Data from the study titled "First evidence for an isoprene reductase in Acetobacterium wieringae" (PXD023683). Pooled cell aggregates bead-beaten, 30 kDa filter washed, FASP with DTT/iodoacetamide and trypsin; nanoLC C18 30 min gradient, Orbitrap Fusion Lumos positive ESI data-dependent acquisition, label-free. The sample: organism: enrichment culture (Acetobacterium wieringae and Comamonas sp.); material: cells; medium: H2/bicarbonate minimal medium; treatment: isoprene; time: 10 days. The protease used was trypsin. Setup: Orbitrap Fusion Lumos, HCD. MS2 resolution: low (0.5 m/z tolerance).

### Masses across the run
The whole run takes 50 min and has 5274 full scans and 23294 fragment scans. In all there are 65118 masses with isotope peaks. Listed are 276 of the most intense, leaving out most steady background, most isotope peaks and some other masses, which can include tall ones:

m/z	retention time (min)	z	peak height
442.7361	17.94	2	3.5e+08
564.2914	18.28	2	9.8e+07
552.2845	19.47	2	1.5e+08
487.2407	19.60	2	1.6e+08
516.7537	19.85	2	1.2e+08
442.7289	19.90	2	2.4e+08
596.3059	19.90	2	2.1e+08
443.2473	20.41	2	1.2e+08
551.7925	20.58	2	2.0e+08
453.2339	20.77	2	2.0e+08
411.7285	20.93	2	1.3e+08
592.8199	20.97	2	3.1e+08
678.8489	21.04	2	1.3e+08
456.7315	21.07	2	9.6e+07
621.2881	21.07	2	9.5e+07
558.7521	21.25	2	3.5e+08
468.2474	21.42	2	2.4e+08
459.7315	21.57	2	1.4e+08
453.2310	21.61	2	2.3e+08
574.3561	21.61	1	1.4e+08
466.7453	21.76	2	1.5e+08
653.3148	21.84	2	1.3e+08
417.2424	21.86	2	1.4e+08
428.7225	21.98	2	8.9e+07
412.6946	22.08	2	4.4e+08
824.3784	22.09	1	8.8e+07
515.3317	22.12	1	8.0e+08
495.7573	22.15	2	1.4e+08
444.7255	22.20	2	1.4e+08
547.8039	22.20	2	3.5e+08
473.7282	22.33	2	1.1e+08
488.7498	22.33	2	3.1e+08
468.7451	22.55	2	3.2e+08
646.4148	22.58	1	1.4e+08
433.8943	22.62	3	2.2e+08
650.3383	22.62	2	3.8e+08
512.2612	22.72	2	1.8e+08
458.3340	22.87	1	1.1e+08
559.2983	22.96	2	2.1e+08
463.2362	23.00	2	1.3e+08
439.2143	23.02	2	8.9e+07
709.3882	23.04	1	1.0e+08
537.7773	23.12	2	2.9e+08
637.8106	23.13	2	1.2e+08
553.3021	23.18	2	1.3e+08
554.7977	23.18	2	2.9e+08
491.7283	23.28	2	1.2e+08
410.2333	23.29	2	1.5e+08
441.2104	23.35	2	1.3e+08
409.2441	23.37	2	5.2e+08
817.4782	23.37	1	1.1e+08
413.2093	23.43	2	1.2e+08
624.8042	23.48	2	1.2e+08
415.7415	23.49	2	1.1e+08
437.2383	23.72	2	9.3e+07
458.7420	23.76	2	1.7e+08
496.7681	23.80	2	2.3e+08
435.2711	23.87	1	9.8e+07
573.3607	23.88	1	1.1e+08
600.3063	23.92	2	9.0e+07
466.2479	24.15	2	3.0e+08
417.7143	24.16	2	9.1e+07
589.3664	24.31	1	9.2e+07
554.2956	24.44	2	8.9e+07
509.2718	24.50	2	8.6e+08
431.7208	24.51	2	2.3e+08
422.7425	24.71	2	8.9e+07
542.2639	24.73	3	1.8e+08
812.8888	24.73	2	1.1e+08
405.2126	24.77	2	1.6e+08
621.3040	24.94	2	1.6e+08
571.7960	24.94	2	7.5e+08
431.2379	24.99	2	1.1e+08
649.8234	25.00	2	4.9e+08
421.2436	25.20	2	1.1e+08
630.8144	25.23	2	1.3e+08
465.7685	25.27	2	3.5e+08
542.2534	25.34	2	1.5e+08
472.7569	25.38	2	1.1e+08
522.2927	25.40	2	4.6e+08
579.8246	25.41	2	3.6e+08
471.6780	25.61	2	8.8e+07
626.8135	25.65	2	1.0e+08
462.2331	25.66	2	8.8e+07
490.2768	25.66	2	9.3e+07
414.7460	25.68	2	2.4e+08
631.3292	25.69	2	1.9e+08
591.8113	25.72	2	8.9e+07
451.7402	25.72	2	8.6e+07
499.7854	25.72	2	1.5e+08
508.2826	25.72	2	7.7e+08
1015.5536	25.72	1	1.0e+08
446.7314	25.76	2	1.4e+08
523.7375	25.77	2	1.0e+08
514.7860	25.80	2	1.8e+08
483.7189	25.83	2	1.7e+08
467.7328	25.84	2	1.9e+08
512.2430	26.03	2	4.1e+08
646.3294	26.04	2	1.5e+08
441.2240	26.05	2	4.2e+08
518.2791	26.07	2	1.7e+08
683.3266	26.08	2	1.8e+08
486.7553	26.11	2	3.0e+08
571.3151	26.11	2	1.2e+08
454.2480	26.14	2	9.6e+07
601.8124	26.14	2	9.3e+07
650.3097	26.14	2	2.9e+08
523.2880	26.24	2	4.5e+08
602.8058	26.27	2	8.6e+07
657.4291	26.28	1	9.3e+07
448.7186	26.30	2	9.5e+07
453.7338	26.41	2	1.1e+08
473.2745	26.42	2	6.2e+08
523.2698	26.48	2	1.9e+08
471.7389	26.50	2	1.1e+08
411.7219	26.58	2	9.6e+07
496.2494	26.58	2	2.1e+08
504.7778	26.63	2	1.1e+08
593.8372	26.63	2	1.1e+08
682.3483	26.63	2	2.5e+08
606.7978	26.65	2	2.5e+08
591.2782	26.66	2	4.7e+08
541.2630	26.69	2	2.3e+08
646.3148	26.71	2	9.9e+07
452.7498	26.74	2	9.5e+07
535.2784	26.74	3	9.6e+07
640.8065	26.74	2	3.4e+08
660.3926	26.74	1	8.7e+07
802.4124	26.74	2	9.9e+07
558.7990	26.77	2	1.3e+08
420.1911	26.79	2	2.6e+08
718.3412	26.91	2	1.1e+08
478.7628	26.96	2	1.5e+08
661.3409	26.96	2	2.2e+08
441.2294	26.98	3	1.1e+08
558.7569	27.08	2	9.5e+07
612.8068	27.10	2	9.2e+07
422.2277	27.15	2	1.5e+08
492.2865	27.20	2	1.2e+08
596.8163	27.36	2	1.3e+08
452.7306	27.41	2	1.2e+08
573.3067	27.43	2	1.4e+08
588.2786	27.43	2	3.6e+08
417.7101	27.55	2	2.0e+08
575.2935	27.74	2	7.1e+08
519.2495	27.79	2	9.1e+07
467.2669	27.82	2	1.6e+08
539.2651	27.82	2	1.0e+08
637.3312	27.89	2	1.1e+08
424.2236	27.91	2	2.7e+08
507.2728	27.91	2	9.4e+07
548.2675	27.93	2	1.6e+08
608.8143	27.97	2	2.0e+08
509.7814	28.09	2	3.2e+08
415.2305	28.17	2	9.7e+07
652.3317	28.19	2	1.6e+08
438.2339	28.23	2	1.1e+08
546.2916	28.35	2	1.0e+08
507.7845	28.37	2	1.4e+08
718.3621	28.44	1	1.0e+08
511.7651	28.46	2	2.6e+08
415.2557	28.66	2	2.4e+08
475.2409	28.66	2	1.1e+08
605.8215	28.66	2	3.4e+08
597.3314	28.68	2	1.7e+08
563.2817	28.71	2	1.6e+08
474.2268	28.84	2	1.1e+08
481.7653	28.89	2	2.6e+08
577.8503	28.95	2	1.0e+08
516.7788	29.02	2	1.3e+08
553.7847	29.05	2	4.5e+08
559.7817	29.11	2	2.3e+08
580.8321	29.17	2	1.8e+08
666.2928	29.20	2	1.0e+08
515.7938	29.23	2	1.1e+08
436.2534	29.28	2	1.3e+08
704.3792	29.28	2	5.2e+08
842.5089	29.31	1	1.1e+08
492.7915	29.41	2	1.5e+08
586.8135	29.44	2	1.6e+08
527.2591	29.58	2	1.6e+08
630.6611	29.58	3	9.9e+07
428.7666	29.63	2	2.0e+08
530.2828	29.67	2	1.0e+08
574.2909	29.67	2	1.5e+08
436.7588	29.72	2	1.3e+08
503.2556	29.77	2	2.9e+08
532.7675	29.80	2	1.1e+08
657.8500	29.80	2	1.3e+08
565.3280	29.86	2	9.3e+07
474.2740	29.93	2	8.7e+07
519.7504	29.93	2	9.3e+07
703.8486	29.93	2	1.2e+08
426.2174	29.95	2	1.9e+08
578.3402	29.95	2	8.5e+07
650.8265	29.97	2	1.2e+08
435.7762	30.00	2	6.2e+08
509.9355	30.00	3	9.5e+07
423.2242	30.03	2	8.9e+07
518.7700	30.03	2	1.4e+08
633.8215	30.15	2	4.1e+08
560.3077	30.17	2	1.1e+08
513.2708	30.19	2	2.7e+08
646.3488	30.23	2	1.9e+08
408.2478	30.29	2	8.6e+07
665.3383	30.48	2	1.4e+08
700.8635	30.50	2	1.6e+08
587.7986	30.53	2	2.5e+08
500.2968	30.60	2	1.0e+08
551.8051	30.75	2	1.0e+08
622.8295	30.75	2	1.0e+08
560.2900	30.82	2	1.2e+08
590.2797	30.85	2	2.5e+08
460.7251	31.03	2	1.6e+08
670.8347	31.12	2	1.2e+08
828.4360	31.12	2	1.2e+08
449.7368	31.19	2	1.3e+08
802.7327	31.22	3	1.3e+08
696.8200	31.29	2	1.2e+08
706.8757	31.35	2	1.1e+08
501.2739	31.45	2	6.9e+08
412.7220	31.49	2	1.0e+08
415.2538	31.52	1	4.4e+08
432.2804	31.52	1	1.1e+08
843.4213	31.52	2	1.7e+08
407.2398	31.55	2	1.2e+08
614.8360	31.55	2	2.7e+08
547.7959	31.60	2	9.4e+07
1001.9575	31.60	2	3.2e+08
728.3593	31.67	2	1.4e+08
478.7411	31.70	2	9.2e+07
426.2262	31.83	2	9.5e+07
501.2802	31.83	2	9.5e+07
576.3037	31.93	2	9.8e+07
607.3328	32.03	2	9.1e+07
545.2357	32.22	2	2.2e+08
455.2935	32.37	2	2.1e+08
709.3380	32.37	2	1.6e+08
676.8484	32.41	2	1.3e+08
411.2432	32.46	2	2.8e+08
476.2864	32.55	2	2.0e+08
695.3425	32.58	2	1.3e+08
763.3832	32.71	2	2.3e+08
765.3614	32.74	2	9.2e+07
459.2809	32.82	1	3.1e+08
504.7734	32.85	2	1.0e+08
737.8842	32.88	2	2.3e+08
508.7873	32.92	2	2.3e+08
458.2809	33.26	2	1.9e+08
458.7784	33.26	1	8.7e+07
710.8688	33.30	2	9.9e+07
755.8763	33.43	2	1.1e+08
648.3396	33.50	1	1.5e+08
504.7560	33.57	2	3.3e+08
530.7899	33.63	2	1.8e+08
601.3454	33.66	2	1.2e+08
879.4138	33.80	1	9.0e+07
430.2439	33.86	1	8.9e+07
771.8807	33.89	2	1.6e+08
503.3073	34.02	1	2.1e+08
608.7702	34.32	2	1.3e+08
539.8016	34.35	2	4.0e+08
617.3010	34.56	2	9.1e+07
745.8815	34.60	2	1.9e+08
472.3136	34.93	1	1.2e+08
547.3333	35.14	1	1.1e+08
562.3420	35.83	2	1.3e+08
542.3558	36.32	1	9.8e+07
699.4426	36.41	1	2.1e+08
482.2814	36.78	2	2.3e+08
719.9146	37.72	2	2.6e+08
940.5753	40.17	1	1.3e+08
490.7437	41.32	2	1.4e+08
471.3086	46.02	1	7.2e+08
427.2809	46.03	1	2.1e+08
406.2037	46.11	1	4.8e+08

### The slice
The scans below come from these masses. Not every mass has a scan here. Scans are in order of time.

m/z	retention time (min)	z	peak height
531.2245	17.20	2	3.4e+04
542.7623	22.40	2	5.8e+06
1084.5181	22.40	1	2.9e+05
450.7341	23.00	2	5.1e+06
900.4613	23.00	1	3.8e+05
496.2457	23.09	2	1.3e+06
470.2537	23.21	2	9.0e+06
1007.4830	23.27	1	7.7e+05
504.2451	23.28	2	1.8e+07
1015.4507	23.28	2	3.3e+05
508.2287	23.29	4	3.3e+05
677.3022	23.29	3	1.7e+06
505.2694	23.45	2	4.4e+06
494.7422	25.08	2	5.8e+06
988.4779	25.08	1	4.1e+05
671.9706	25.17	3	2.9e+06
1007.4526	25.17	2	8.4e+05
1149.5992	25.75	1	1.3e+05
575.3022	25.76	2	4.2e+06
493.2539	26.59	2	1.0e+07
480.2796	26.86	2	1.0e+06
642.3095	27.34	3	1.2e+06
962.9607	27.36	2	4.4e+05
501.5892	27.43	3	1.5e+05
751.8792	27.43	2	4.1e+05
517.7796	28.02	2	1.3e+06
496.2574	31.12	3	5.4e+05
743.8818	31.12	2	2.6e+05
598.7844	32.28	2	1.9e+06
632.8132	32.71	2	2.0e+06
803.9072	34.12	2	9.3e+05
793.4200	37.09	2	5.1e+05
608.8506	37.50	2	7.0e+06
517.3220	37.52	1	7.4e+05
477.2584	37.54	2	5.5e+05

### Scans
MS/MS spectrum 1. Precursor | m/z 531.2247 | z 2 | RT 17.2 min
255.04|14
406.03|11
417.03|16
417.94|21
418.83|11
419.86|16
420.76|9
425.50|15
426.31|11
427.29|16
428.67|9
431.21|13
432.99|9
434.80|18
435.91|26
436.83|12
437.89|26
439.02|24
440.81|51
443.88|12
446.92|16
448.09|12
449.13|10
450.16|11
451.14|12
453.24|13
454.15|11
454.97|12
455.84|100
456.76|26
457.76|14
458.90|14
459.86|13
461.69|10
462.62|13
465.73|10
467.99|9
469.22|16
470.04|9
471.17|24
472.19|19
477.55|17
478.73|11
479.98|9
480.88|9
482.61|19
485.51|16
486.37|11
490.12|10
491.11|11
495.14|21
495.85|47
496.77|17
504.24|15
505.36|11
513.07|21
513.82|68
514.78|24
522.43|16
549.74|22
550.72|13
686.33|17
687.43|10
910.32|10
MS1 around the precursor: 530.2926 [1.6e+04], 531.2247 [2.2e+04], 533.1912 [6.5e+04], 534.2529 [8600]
Proposed peptides: not identified

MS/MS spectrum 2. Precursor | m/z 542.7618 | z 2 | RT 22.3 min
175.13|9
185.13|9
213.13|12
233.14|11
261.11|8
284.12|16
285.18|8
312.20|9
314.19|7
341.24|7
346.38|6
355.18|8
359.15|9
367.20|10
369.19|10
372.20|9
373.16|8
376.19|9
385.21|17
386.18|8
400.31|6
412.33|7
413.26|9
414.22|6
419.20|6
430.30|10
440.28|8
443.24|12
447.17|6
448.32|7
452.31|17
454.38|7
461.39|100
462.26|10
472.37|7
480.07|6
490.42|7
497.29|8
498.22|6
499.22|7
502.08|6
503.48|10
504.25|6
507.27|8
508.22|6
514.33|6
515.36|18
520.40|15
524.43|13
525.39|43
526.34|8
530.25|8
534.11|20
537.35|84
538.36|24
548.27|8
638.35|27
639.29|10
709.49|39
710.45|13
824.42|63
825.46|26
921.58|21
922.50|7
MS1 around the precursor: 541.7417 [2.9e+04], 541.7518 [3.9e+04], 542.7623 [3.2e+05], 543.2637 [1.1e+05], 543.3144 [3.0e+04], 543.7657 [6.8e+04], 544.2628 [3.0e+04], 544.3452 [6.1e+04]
Proposed peptides: {"YPDATPAGHR": 0.99}
Matched peaks: 175.13 -> y1; 233.14 -> a2; 261.11 -> b2; 312.20 -> y2; 355.18 -> y7^2; 369.19 -> y3; 376.19 -> b3; 419.20 -> a4; 440.28 -> y4; 447.17 -> b4; 461.39 -> y9^2; 530.25 -> b5-H2O; 537.35 -> y5; 538.36 -> y5 M+1; 548.27 -> b5; 638.35 -> y6; 639.29 -> y6 M+1; 709.49 -> y7; 710.45 -> y7 M+1; 824.42 -> y8; 825.46 -> y8 M+1; 921.58 -> y9; 922.50 -> y9 M+1

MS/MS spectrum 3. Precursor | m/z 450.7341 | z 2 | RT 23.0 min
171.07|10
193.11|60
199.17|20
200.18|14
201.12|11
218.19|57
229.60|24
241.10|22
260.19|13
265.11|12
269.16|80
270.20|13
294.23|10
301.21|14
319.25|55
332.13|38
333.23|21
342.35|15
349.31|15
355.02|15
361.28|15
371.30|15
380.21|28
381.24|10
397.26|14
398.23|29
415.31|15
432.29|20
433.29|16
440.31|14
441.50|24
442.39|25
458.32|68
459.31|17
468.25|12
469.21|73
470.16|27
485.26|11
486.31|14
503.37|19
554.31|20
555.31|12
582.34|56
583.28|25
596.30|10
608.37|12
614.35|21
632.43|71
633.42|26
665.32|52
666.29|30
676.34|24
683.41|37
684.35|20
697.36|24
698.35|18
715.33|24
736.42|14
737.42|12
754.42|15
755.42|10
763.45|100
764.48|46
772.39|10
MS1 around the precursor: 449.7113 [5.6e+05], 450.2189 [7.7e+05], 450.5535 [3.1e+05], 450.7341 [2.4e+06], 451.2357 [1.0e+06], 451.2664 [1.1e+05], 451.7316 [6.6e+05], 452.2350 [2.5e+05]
Proposed peptides: {"HMEAITAK": 0.99}
Matched peaks: 218.19 -> y2; 241.10 -> a2; 269.16 -> b2; 301.21 -> y3-H2O; 319.25 -> y3; 380.21 -> b3-H2O; 381.24 -> b3-H2O M+1; 398.23 -> b3; 415.31 -> y4-NH3; 432.29 -> y4; 469.21 -> b4; 470.16 -> b4 M+1; 486.31 -> y5-NH3; 503.37 -> y5; 582.34 -> b5; 583.28 -> b5 M+1; 632.43 -> y6; 633.42 -> y6 M+1; 665.32 -> b6-H2O; 683.41 -> b6; 684.35 -> b6 M+1; 736.42 -> b7-H2O; 754.42 -> b7; 763.45 -> y7; 764.48 -> y7 M+1

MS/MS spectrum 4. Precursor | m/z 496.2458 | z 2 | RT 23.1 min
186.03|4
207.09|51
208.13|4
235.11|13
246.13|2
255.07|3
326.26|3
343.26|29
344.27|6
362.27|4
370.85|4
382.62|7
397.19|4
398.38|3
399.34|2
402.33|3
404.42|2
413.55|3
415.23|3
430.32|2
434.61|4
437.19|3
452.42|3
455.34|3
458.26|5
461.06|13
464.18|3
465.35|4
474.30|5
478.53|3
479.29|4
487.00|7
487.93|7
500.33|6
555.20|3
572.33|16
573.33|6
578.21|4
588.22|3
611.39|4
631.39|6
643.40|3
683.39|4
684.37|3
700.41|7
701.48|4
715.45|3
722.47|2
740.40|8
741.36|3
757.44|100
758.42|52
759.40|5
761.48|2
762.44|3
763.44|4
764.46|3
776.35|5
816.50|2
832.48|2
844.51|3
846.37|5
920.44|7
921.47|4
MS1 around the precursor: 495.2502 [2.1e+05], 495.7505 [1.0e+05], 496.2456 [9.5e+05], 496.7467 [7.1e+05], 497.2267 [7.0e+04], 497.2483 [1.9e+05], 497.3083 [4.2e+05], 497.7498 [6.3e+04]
Proposed peptides: {"AYGQNDPVK": 0.99}
Matched peaks: 207.09 -> a2; 235.11 -> b2; 246.13 -> y2; 326.26 -> y3-NH3; 343.26 -> y3; 458.26 -> y4; 461.06 -> y8^2; 572.33 -> y5; 573.33 -> y5 M+1; 683.39 -> y6-NH3; 700.41 -> y6; 701.48 -> y6 M+1; 740.40 -> y7-NH3; 741.36 -> y7-NH3 M+1; 757.44 -> y7; 758.42 -> y7 M+1; 920.44 -> y8; 921.47 -> y8 M+1

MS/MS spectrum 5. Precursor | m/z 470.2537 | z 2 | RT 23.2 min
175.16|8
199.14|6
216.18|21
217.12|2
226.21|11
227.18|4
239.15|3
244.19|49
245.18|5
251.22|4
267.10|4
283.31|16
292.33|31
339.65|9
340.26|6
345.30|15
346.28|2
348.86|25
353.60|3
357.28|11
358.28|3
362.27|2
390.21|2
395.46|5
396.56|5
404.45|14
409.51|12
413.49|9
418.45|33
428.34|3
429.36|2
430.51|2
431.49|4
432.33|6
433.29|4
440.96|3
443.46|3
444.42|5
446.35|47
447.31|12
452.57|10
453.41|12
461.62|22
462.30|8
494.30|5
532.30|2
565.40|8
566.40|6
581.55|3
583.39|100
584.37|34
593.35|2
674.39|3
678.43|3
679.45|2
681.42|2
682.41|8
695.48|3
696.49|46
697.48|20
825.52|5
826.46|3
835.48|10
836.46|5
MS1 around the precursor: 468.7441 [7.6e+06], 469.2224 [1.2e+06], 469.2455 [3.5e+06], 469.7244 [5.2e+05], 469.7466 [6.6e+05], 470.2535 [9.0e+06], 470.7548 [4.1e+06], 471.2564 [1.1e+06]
Proposed peptides: {"NEIHTGIR": 0.99}
Matched peaks: 175.16 -> y1; 216.18 -> a2; 226.21 -> b2-H2O; 244.19 -> b2; 283.31 -> y5-H2O^2; 292.33 -> y5^2; 340.26 -> b3-NH3; 345.30 -> y3; 348.86 -> y6^2; 357.28 -> b3; 358.28 -> b3 M+1; 404.45 -> y7-H2O^2; 413.49 -> y7^2; 428.34 -> y4-H2O; 446.35 -> y4; 447.31 -> y4 M+1; 461.62 -> precursor-H2O^2; 494.30 -> b4; 565.40 -> y5-H2O; 583.39 -> y5; 584.37 -> y5 M+1; 678.43 -> y6-H2O; 696.49 -> y6; 697.48 -> y6 M+1; 825.52 -> y7; 826.46 -> y7 M+1

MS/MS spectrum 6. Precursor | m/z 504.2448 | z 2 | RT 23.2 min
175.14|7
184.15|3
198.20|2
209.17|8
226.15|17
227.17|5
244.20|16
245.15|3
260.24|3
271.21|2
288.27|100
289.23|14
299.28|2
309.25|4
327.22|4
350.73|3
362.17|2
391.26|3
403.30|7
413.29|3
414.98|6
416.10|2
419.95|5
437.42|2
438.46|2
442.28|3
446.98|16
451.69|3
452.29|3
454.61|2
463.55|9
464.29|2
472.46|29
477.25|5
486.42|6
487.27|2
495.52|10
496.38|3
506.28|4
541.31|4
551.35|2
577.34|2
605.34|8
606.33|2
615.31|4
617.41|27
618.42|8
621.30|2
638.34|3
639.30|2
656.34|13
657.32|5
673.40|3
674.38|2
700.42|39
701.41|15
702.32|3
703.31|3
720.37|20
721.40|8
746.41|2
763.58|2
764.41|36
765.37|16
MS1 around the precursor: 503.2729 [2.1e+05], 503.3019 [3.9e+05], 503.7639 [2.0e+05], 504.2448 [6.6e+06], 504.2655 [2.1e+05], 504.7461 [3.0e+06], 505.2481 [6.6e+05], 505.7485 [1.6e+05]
Proposed peptides: {"DKM(+15.99)DVDIR": 0.99}
Matched peaks: 175.14 -> y1; 226.15 -> b2-H2O; 244.20 -> b2; 288.27 -> y2; 309.25 -> y5^2; 391.26 -> b3; 403.30 -> y3; 446.98 -> y7^2; 495.52 -> precursor-H2O^2; 506.28 -> b4; 605.34 -> b5; 606.33 -> b5 M+1; 617.41 -> y5; 618.42 -> y5 M+1; 720.37 -> b6; 721.40 -> b6 M+1; 746.41 -> y6-H2O; 764.41 -> y6; 765.37 -> y6 M+1

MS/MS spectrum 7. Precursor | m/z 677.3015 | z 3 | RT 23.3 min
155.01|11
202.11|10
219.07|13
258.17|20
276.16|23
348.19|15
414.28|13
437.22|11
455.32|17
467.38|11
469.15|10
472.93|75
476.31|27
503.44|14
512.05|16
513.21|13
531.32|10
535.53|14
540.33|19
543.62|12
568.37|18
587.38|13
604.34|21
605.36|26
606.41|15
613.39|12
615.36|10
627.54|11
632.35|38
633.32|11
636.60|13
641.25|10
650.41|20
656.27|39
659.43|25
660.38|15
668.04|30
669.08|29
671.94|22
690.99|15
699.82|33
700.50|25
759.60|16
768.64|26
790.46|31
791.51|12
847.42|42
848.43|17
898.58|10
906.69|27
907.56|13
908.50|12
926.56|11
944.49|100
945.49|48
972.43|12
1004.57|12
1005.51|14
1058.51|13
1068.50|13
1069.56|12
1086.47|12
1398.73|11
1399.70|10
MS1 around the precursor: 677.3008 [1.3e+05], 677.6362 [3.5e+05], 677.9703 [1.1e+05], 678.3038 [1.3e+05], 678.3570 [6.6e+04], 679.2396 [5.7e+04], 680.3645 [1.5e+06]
Proposed peptides: {"AM(+15.99)EFHPDKNPGNAEAEEK": 0.99}
Matched peaks: 219.07 -> b2; 258.17 -> y2-H2O; 276.16 -> y2; 348.19 -> b3; 472.93 -> y9^2; 476.31 -> y4; 587.38 -> y5-H2O; 604.34 -> a5; 605.36 -> y5; 632.35 -> b5; 633.32 -> b5 M+1; 690.99 -> y13-H2O^2; 699.82 -> y13^2; 759.60 -> y14-H2O^2; 768.64 -> y14^2; 790.46 -> y7; 791.51 -> y7 M+1; 847.42 -> y8; 848.43 -> y8 M+1; 906.69 -> y16^2; 944.49 -> y9; 945.49 -> y9 M+1; 972.43 -> b8; 1058.51 -> y10; 1068.50 -> b9-H2O; 1086.47 -> b9; 1398.73 -> y13; 1399.70 -> y13 M+1

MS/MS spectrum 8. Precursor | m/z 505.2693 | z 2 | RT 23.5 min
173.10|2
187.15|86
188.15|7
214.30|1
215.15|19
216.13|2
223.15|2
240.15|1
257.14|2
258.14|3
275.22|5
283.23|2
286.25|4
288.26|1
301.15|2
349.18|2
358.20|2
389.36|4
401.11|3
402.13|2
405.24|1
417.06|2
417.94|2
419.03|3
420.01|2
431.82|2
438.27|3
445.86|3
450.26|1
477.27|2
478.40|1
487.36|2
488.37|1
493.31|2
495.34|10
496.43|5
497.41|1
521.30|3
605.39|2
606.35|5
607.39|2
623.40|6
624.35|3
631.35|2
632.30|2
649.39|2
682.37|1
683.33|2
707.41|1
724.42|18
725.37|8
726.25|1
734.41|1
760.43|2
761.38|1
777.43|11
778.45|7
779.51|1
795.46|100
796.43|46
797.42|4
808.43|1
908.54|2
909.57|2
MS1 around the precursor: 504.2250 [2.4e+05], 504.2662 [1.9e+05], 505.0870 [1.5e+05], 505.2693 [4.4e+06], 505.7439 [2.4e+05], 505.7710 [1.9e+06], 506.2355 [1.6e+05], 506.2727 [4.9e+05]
Proposed peptides: {"TIATQGYQK": 0.99}
Matched peaks: 187.15 -> a2; 215.15 -> b2; 275.22 -> y2; 286.25 -> b3; 438.27 -> y3; 495.34 -> y4; 605.39 -> y5-H2O; 606.35 -> y5-NH3; 607.39 -> y5-NH3 M+1; 623.40 -> y5; 624.35 -> y5 M+1; 724.42 -> y6; 725.37 -> y6 M+1; 777.43 -> y7-H2O; 795.46 -> y7; 796.43 -> y7 M+1

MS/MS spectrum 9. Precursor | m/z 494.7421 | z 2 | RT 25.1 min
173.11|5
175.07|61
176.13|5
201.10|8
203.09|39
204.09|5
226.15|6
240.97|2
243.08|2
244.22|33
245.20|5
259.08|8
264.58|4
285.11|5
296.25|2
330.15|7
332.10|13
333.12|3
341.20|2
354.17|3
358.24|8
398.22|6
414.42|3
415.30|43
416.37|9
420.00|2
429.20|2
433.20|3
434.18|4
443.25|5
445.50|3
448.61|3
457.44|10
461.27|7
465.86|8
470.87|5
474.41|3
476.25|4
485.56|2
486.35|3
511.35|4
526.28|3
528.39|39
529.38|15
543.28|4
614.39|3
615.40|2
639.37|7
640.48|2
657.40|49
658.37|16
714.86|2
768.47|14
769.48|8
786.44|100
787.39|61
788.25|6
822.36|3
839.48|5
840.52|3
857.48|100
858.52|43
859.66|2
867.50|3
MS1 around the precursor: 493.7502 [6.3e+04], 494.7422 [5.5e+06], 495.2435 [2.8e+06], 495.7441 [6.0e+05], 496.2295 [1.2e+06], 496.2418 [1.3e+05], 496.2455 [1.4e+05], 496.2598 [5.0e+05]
Proposed peptides: {"MAEELGNPK": 0.99}
Matched peaks: 175.07 -> a2; 203.09 -> b2; 226.15 -> y2-H2O; 244.22 -> y2; 332.10 -> b3; 341.20 -> y3-NH3; 358.24 -> y3; 398.22 -> y4-NH3; 415.30 -> y4; 416.37 -> y4 M+1; 433.20 -> a4; 443.25 -> b4-H2O; 461.27 -> b4; 511.35 -> y5-NH3; 528.39 -> y5; 529.38 -> y5 M+1; 639.37 -> y6-H2O; 640.48 -> y6-H2O M+1; 657.40 -> y6; 658.37 -> y6 M+1; 768.47 -> y7-H2O; 769.48 -> y7-H2O M+1; 786.44 -> y7; 787.39 -> y7 M+1; 839.48 -> y8-H2O; 857.48 -> y8; 858.52 -> y8 M+1

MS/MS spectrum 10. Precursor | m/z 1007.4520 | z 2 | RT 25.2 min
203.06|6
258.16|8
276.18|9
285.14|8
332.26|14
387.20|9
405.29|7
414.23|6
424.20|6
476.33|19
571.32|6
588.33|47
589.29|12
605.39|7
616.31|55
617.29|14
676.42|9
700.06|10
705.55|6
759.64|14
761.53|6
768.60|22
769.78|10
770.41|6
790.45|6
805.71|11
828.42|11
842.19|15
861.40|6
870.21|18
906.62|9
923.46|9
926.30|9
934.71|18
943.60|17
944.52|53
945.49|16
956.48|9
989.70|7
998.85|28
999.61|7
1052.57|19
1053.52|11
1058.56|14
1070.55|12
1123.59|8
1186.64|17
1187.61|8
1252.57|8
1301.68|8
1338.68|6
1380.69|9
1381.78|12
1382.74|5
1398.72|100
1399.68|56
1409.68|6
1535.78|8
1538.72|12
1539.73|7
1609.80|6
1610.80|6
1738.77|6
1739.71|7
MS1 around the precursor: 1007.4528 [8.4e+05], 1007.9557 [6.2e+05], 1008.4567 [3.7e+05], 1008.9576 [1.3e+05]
Relative to scan 7, this peptide measures about 15.99 Da lighter. Recurring here: scan 7's y5, y7, y9, y10, y13, y13^2, y14^2 and y16^2. Moved by the same mass: scan 7's b2 to 203.06, b3 to 332.26, b5 to 616.31, b8 to 956.48, b9 to 1070.55.
Proposed peptides: {"AMEFHPDKNPGNAEAEEK": 0.99}
Matched peaks: 203.06 -> b2; 258.16 -> y2-H2O; 276.18 -> y2; 332.26 -> b3; 387.20 -> y3-H2O; 405.29 -> y3; 476.33 -> y4; 588.33 -> a5 or y5-NH3; 605.39 -> y5; 616.31 -> b5; 617.29 -> b5 M+1; 676.42 -> y6; 700.06 -> y13^2; 705.55 -> b13^2; 759.64 -> y14-H2O^2; 768.60 -> y14^2; 790.45 -> y7; 805.71 -> b15^2; 828.42 -> b7; 842.19 -> y15^2; 870.21 -> b16^2; 906.62 -> y16^2; 934.71 -> b17^2; 944.52 -> y9; 945.49 -> y9 M+1; 956.48 -> b8; 998.85 -> precursor-H2O^2; 1052.57 -> b9-H2O; 1058.56 -> y10; 1070.55 -> b9; 1186.64 -> y11; 1187.61 -> y11 M+1; 1301.68 -> y12; 1338.68 -> b12; 1380.69 -> y13-H2O; 1381.78 -> y13-NH3 or a13; 1398.72 -> y13; 1399.68 -> y13 M+1; 1409.68 -> b13; 1535.78 -> y14; 1538.72 -> b14; 1539.73 -> b14 M+1; 1609.80 -> b15; 1610.80 -> b15 M+1; 1738.77 -> b16; 1739.71 -> b16 M+1

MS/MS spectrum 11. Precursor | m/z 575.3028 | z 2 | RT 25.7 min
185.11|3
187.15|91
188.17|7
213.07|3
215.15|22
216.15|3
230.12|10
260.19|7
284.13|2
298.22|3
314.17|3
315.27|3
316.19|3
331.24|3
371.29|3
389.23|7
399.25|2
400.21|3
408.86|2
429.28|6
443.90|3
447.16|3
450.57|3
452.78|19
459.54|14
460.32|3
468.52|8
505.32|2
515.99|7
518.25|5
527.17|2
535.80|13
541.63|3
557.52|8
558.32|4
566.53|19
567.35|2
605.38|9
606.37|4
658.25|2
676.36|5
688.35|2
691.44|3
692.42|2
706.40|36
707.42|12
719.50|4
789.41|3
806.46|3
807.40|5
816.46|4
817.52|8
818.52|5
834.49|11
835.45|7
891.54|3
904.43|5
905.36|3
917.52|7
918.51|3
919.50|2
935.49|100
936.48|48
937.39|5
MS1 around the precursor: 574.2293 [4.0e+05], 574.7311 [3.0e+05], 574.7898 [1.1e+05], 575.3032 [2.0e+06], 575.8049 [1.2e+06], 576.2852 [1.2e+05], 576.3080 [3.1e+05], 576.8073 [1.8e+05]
Proposed peptides: {"TITQTSEELK": 0.99}
Matched peaks: 187.15 -> a2; 215.15 -> b2; 260.19 -> y2; 298.22 -> b3-H2O; 371.29 -> y3-H2O; 389.23 -> y3; 459.54 -> y8-H2O^2; 518.25 -> y4; 566.53 -> precursor-H2O^2; 605.38 -> y5; 606.37 -> y5 M+1; 688.35 -> y6-H2O; 706.40 -> y6; 707.42 -> y6 M+1; 816.46 -> y7-H2O; 834.49 -> y7; 835.45 -> y7 M+1; 917.52 -> y8-H2O; 935.49 -> y8; 936.48 -> y8 M+1

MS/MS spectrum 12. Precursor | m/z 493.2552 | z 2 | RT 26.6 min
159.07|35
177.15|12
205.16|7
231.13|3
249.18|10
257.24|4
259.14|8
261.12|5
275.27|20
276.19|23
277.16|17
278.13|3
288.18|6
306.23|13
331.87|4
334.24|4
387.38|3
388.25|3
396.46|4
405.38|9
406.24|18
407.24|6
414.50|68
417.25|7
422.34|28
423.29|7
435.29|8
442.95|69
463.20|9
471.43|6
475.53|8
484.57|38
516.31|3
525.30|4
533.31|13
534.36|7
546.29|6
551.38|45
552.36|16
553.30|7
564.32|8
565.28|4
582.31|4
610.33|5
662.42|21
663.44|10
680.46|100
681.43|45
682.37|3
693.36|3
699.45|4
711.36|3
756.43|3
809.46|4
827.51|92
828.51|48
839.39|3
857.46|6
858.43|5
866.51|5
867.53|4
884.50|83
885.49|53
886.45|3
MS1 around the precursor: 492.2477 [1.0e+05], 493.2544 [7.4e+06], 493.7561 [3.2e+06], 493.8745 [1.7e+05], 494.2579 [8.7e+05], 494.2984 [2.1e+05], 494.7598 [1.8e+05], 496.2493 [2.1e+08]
Proposed peptides: {"TGFEEFKK": 0.95}
Matched peaks: 159.07 -> b2; 257.24 -> y2-H2O; 275.27 -> y2; 276.19 -> y4^2; 288.18 -> b3-H2O; 306.23 -> b3; 405.38 -> y3-NH3 or y6-H2O^2; 414.50 -> y6^2; 417.25 -> b4-H2O; 422.34 -> y3; 423.29 -> y3 M+1; 435.29 -> b4; 442.95 -> y7^2; 484.57 -> precursor-H2O^2; 533.31 -> y4-H2O; 546.29 -> b5-H2O; 551.38 -> y4; 552.36 -> y4 M+1; 564.32 -> b5; 565.28 -> b5 M+1; 662.42 -> y5-H2O; 680.46 -> y5; 681.43 -> y5 M+1; 693.36 -> b6-H2O; 711.36 -> b6; 809.46 -> y6-H2O; 827.51 -> y6; 828.51 -> y6 M+1; 839.39 -> b7; 866.51 -> y7-H2O; 884.50 -> y7; 885.49 -> y7 M+1

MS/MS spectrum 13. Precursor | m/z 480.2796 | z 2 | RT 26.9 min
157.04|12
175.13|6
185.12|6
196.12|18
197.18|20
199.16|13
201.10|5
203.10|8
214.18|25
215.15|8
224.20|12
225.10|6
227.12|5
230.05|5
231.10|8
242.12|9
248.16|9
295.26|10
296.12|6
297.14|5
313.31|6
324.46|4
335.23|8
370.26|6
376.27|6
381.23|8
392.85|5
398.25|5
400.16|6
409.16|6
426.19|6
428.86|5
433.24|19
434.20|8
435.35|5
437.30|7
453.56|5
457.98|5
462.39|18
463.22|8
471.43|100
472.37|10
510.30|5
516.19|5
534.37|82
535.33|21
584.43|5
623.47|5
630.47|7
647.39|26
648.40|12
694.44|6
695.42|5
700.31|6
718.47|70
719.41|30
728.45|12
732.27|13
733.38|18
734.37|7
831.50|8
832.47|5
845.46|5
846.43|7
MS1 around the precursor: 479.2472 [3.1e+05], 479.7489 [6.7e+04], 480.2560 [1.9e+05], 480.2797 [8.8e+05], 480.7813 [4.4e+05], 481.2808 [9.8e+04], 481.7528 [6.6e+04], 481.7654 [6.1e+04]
Proposed peptides: {"QLAITGGATK": 0.99}
Matched peaks: 214.18 -> a2; 224.20 -> b2-H2O; 231.10 -> y2-NH3; 242.12 -> b2; 248.16 -> y2; 295.26 -> b3-H2O; 313.31 -> b3; 376.27 -> y4; 398.25 -> a4; 409.16 -> b4-NH3; 426.19 -> b4; 433.24 -> y5; 471.43 -> precursor-H2O^2; 510.30 -> b5-NH3; 516.19 -> y6-H2O; 534.37 -> y6; 535.33 -> y6 M+1; 584.43 -> b6; 647.39 -> y7; 648.40 -> y7 M+1; 694.44 -> b8-H2O; 718.47 -> y8; 719.41 -> y8 M+1; 831.50 -> y9; 832.47 -> y9 M+1

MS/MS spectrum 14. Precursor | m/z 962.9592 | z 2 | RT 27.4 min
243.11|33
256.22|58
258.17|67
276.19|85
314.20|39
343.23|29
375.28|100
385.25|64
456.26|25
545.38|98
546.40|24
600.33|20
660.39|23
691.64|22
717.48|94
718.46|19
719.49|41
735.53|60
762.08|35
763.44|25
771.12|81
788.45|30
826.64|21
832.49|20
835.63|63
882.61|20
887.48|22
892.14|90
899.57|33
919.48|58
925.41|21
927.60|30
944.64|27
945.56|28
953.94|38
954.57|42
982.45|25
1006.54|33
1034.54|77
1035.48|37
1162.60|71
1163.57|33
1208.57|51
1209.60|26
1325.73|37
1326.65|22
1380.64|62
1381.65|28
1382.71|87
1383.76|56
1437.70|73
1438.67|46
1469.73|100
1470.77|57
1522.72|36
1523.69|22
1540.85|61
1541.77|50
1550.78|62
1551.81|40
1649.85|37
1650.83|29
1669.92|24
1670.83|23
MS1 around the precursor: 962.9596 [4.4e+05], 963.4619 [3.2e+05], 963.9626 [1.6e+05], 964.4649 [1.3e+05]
Proposed peptides: {"AALEASGYKDSDGDGIVEK": 0.99}
Matched peaks: 256.22 -> b3; 276.19 -> y2; 375.28 -> y3; 385.25 -> b4; 456.26 -> b5; 545.38 -> y5; 546.40 -> y5 M+1; 600.33 -> b7; 660.39 -> y6; 717.48 -> y7; 718.46 -> y7 M+1; 719.49 -> b15^2; 735.53 -> y14^2; 763.44 -> b8; 771.12 -> y15^2; 826.64 -> y16-H2O^2; 832.49 -> y8; 835.63 -> y16^2; 892.14 -> y17^2; 919.48 -> y9; 927.60 -> y18^2; 953.94 -> precursor-H2O^2; 1006.54 -> b10; 1034.54 -> y10; 1035.48 -> y10 M+1; 1162.60 -> y11; 1163.57 -> y11 M+1; 1208.57 -> b12; 1209.60 -> b12 M+1; 1325.73 -> y12; 1326.65 -> y12 M+1; 1380.64 -> b14; 1381.65 -> b14 M+1; 1382.71 -> y13; 1383.76 -> y13 M+1; 1437.70 -> b15; 1438.67 -> b15 M+1; 1469.73 -> y14; 1470.77 -> y14 M+1; 1540.85 -> y15; 1541.77 -> y15 M+1; 1550.78 -> b16; 1551.81 -> b16 M+1; 1649.85 -> b17; 1650.83 -> b17 M+1; 1669.92 -> y16; 1670.83 -> y16 M+1

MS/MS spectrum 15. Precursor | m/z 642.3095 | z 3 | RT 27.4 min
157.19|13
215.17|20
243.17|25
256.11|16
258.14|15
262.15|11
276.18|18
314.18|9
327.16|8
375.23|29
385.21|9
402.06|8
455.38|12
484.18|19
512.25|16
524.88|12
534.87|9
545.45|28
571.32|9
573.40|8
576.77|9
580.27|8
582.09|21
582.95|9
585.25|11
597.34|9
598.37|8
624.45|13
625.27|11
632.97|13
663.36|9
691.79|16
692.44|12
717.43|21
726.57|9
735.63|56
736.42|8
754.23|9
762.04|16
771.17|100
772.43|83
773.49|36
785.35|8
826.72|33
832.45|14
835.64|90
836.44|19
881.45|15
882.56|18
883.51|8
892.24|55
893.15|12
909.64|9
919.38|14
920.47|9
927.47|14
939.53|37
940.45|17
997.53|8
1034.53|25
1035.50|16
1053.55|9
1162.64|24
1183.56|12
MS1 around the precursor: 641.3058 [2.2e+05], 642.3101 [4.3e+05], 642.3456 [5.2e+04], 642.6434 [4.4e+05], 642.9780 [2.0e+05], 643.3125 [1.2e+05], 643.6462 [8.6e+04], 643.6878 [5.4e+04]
Same neutral mass as scan 14, at another charge and at about the same time. The peaks in common include scan 14's y8, y10, y11, y14^2, y15^2, y16^2, y17^2 and y18^2.
Proposed peptides: {"AALEASGYKDSDGDGIVEK": 0.99}
Matched peaks: 256.11 -> b3; 276.18 -> y2; 375.23 -> y3; 385.21 -> b4; 545.45 -> y5; 582.09 -> y11^2; 624.45 -> b13-H2O^2; 663.36 -> y12^2; 691.79 -> y13^2; 717.43 -> y7; 726.57 -> y14-H2O^2; 735.63 -> y14^2; 762.04 -> y15-H2O^2; 771.17 -> y15^2; 832.45 -> y8; 835.64 -> y16^2; 892.24 -> y17^2; 927.47 -> y18^2; 1034.53 -> y10; 1035.50 -> y10 M+1; 1162.64 -> y11

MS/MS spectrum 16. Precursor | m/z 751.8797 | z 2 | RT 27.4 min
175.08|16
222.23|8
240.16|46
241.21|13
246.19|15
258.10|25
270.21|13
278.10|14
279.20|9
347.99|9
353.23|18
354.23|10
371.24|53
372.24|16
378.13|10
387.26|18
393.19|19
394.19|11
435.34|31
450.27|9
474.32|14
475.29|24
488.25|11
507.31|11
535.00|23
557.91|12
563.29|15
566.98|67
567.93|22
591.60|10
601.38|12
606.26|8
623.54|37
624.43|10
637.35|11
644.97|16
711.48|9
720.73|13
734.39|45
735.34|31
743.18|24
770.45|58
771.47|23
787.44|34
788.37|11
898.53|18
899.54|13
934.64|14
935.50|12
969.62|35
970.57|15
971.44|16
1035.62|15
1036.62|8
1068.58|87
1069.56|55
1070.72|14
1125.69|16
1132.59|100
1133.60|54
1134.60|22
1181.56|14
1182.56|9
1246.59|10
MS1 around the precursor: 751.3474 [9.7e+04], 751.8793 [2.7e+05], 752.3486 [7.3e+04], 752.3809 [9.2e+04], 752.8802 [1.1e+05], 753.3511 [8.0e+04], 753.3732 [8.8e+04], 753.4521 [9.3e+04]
Proposed peptides: {"EKLPTM(+15.99)GELTPDR": 0.99}
Matched peaks: 175.08 -> y1; 240.16 -> b2-H2O; 258.10 -> b2; 353.23 -> b3-H2O; 371.24 -> b3; 372.24 -> b3 M+1; 387.26 -> y3; 450.27 -> b4-H2O; 488.25 -> y4; 566.98 -> y10^2; 601.38 -> y5; 623.54 -> y11^2; 743.18 -> precursor-H2O^2; 770.45 -> y7-NH3; 771.47 -> y7-NH3 M+1; 787.44 -> y7; 788.37 -> y7 M+1; 1035.62 -> y9; 1036.62 -> y9 M+1; 1132.59 -> y10; 1133.60 -> y10 M+1

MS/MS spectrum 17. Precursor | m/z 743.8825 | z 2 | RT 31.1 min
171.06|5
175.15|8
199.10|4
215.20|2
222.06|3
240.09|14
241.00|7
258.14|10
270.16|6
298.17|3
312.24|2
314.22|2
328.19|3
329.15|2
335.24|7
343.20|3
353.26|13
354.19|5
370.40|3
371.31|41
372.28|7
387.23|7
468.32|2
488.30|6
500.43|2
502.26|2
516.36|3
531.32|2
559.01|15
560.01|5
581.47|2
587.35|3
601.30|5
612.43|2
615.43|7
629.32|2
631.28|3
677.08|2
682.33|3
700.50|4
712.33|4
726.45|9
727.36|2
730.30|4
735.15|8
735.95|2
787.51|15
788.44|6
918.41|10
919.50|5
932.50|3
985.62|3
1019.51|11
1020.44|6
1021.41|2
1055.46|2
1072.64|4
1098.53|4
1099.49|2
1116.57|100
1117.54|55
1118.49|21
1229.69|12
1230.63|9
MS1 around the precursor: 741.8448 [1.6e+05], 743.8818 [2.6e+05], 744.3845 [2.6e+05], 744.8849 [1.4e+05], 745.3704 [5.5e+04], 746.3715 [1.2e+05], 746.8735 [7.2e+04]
Against scan 16, this peptide measures about 15.99 Da lighter. The peaks in common include scan 16's b2, b3, y1, y3, y4, y5 and y7. Moved by the same mass, divided by the ion's charge: scan 16's y9 to 1019.51, y10 to 1116.57, y10^2 to 559.01, y11^2 to 615.43.
Proposed peptides: {"EKLPTMGELTPDR": 0.99}
Matched peaks: 175.15 -> y1; 240.09 -> b2-H2O; 258.14 -> b2; 343.20 -> a3; 353.26 -> b3-H2O; 371.31 -> b3; 372.28 -> b3 M+1; 387.23 -> y3; 468.32 -> b4; 488.30 -> y4; 559.01 -> y10^2; 601.30 -> y5; 615.43 -> y11^2; 682.33 -> b6-H2O; 700.50 -> b6; 712.33 -> y6-H2O; 787.51 -> y7; 788.44 -> y7 M+1; 918.41 -> y8; 919.50 -> y8 M+1; 1019.51 -> y9; 1020.44 -> y9 M+1; 1072.64 -> a10; 1098.53 -> y10-H2O; 1116.57 -> y10; 1117.54 -> y10 M+1; 1229.69 -> y11; 1230.63 -> y11 M+1

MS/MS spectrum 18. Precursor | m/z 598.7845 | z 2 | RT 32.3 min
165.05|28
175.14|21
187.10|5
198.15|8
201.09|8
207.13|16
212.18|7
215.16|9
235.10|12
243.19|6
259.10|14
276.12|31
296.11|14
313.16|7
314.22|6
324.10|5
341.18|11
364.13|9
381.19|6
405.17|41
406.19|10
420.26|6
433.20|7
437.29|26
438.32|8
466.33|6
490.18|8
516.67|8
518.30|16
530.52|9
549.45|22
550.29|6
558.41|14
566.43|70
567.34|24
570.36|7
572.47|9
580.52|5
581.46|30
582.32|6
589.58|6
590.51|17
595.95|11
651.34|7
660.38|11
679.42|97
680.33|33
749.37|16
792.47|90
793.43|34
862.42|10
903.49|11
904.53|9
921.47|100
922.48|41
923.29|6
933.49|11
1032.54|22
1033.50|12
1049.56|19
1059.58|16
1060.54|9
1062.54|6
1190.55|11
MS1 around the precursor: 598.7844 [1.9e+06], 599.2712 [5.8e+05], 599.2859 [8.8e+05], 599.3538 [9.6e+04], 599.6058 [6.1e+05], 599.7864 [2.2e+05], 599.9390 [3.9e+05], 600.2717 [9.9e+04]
Proposed peptides: {"M(+15.99)QEIIEFDR": 0.99}
Matched peaks: 175.14 -> y1; 259.10 -> b2-NH3; 276.12 -> b2; 405.17 -> b3; 406.19 -> b3 M+1; 420.26 -> y3-NH3; 437.29 -> y3; 438.32 -> y3 M+1; 490.18 -> a4; 518.30 -> b4; 566.43 -> y4; 567.34 -> y4 M+1; 679.42 -> y5; 680.33 -> y5 M+1; 792.47 -> y6; 793.43 -> y6 M+1; 903.49 -> y7-H2O; 921.47 -> y7; 922.48 -> y7 M+1; 1032.54 -> y8-NH3; 1033.50 -> y8-NH3 M+1; 1049.56 -> y8

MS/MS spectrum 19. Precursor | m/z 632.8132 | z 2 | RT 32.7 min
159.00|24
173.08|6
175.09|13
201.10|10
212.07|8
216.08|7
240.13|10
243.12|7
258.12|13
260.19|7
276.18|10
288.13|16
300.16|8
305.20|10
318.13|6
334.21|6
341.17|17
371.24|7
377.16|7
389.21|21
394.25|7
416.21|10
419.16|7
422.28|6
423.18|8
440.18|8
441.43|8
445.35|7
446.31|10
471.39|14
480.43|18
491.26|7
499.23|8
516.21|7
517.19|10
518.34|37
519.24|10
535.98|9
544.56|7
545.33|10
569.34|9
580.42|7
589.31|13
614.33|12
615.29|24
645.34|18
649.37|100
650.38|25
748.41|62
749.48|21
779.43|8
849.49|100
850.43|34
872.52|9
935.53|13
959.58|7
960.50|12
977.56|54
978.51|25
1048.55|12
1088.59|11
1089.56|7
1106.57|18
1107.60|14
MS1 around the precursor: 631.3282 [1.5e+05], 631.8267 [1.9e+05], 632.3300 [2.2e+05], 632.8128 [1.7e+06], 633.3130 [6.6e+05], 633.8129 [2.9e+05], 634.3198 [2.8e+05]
Proposed peptides: {"SAEQTVMELTR": 0.99}
Matched peaks: 159.00 -> b2; 175.09 -> y1; 260.19 -> a3; 276.18 -> y2; 288.13 -> b3; 371.24 -> y3-H2O; 389.21 -> y3; 416.21 -> b4; 499.23 -> b5-H2O; 517.19 -> b5; 518.34 -> y4; 519.24 -> y4 M+1; 580.42 -> y10-H2O^2; 589.31 -> y10^2; 649.37 -> y5; 650.38 -> y5 M+1; 748.41 -> y6; 749.48 -> y6 M+1; 849.49 -> y7; 850.43 -> y7 M+1; 959.58 -> y8-H2O; 960.50 -> y8-NH3; 977.56 -> y8; 978.51 -> y8 M+1; 1088.59 -> y9-H2O; 1106.57 -> y9; 1107.60 -> y9 M+1

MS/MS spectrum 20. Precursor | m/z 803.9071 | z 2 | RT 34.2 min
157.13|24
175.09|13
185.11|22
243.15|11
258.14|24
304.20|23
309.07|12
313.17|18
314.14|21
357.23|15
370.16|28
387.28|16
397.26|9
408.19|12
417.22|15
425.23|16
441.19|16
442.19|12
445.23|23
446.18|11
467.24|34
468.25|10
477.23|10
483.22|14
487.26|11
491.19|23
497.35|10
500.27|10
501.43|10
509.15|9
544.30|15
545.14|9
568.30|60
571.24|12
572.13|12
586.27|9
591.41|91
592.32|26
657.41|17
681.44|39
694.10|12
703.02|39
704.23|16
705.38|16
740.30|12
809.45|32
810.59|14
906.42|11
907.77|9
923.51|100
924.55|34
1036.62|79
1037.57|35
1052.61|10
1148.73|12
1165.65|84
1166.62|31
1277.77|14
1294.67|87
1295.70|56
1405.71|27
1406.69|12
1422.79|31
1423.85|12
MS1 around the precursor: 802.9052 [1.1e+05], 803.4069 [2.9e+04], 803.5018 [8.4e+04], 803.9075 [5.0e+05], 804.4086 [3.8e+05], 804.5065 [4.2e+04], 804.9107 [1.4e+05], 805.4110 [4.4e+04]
Proposed peptides: {"ALQEELNQLTYER": 0.99}
Matched peaks: 157.13 -> a2 or y1-H2O; 175.09 -> y1; 185.11 -> b2; 304.20 -> y2; 313.17 -> b3; 425.23 -> b4-NH3; 467.24 -> y3; 468.25 -> y3 M+1; 568.30 -> y4; 571.24 -> b5; 681.44 -> y5; 703.02 -> y11-H2O^2; 809.45 -> y6; 810.59 -> y6 M+1; 923.51 -> y7; 924.55 -> y7 M+1; 1036.62 -> y8; 1037.57 -> y8 M+1; 1165.65 -> y9; 1166.62 -> y9 M+1; 1294.67 -> y10; 1295.70 -> y10 M+1; 1405.71 -> y11-NH3; 1406.69 -> y11-NH3 M+1; 1422.79 -> y11; 1423.85 -> y11 M+1

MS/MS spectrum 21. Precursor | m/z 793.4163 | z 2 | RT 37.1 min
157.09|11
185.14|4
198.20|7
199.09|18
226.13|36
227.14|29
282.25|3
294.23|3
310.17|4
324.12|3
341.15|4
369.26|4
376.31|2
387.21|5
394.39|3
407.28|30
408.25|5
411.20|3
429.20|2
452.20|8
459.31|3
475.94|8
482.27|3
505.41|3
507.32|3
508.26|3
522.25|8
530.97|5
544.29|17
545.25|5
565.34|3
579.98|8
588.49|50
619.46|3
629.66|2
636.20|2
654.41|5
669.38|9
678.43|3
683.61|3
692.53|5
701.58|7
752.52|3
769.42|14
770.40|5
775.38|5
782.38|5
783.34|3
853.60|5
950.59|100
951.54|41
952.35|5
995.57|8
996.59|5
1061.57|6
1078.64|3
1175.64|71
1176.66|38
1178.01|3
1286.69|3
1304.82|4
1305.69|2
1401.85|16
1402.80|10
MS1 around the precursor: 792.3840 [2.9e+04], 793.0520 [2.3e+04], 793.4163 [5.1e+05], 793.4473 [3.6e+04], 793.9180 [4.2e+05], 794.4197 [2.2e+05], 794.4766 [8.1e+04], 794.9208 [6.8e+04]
Proposed peptides: {"ALPEPQPALFDPYK": 0.99}
Matched peaks: 157.09 -> a2; 185.14 -> b2; 282.25 -> b3; 310.17 -> y2; 407.28 -> y3; 408.25 -> y3 M+1; 411.20 -> b4; 475.94 -> y8^2; 522.25 -> y4; 588.49 -> y10^2; 619.46 -> b6-NH3; 669.38 -> y5; 701.58 -> y12^2; 782.38 -> y6; 783.34 -> y6 M+1; 853.60 -> y7; 950.59 -> y8; 951.54 -> y8 M+1; 1061.57 -> y9-NH3; 1078.64 -> y9; 1175.64 -> y10; 1176.66 -> y10 M+1; 1286.69 -> y11-H2O; 1304.82 -> y11; 1305.69 -> y11 M+1; 1401.85 -> y12; 1402.80 -> y12 M+1

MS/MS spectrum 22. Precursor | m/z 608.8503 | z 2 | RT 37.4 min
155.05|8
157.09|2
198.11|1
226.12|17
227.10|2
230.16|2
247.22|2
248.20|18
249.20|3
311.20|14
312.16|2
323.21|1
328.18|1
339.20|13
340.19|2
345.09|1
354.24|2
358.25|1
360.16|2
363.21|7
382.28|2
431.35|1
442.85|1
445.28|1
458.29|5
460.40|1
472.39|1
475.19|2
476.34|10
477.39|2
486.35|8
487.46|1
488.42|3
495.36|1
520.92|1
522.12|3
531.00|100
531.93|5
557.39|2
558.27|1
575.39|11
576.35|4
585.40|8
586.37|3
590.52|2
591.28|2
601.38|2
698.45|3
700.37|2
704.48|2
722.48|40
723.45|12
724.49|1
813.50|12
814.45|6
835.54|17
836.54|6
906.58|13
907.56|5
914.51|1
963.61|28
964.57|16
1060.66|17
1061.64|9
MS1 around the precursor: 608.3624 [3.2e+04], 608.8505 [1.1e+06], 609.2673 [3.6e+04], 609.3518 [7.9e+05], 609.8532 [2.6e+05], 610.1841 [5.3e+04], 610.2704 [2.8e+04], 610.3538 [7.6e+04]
Proposed peptides: {"GVPGAIFVIDTK": 0.99}
Matched peaks: 157.09 -> b2; 226.12 -> a3; 248.20 -> y2; 311.20 -> b4; 363.21 -> y3; 458.29 -> y4-H2O; 476.34 -> y4; 495.36 -> b6; 531.00 -> y10^2; 575.39 -> y5; 576.35 -> y5 M+1; 722.48 -> y6; 835.54 -> y7; 906.58 -> y8; 907.56 -> y8 M+1; 963.61 -> y9; 964.57 -> y9 M+1; 1060.66 -> y10; 1061.64 -> y10 M+1

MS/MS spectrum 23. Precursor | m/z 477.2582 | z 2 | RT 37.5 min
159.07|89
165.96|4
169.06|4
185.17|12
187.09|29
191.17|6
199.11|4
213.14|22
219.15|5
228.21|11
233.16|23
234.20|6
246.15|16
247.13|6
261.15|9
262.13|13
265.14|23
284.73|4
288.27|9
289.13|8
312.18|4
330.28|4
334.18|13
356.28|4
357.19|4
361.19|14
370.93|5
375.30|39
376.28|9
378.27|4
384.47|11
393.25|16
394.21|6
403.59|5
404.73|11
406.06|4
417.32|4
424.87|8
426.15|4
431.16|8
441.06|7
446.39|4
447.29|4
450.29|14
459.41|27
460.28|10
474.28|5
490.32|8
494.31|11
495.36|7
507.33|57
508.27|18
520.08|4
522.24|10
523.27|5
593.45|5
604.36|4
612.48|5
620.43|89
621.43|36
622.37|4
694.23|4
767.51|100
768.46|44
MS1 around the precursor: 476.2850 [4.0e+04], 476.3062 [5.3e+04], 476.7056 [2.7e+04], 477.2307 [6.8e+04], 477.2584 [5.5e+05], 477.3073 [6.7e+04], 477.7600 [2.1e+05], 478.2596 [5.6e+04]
Proposed peptides: {"DAFLNFVK": 0.85, "other": 0.15}
Matched peaks: 159.07 -> a2; 169.06 -> b2-H2O; 187.09 -> b2; 228.21 -> y2-H2O; 246.15 -> y2; 334.18 -> b3; 375.30 -> y3-H2O; 384.47 -> y6^2; 393.25 -> y3; 394.21 -> y3 M+1; 447.29 -> b4; 490.32 -> y4-NH3; 507.33 -> y4; 508.27 -> y4 M+1; 620.43 -> y5; 621.43 -> y5 M+1; 767.51 -> y6; 768.46 -> y6 M+1

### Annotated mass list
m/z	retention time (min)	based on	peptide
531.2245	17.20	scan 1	unlabelled
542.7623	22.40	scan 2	YPDATPAGHR
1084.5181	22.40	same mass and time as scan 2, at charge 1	YPDATPAGHR
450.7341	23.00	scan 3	HMEAITAK
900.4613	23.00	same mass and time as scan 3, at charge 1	HMEAITAK
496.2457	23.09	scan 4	AYGQNDPVK
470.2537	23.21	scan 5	NEIHTGIR
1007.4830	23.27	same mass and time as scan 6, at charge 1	DKM(+15.99)DVDIR
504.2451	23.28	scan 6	DKM(+15.99)DVDIR
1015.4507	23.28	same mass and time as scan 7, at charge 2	AM(+15.99)EFHPDKNPGNAEAEEK
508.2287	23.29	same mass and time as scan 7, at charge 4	AM(+15.99)EFHPDKNPGNAEAEEK
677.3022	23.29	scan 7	AM(+15.99)EFHPDKNPGNAEAEEK
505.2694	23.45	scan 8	TIATQGYQK
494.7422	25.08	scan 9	MAEELGNPK
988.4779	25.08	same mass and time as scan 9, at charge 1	MAEELGNPK
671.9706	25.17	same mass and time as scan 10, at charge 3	AMEFHPDKNPGNAEAEEK
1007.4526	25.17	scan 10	AMEFHPDKNPGNAEAEEK
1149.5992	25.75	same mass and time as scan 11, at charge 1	TITQTSEELK
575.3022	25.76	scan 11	TITQTSEELK
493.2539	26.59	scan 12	TGFEEFKK
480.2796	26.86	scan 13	QLAITGGATK
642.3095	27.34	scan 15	AALEASGYKDSDGDGIVEK
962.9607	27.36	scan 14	AALEASGYKDSDGDGIVEK
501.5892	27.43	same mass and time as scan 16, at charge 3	EKLPTM(+15.99)GELTPDR
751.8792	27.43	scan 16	EKLPTM(+15.99)GELTPDR
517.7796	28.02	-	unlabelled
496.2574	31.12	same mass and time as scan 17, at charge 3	EKLPTMGELTPDR
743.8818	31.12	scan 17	EKLPTMGELTPDR
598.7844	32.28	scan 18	M(+15.99)QEIIEFDR
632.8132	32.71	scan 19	SAEQTVMELTR
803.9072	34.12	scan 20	ALQEELNQLTYER
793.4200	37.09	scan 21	ALPEPQPALFDPYK
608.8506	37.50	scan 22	GVPGAIFVIDTK
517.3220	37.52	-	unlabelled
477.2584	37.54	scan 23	DAFLNFVK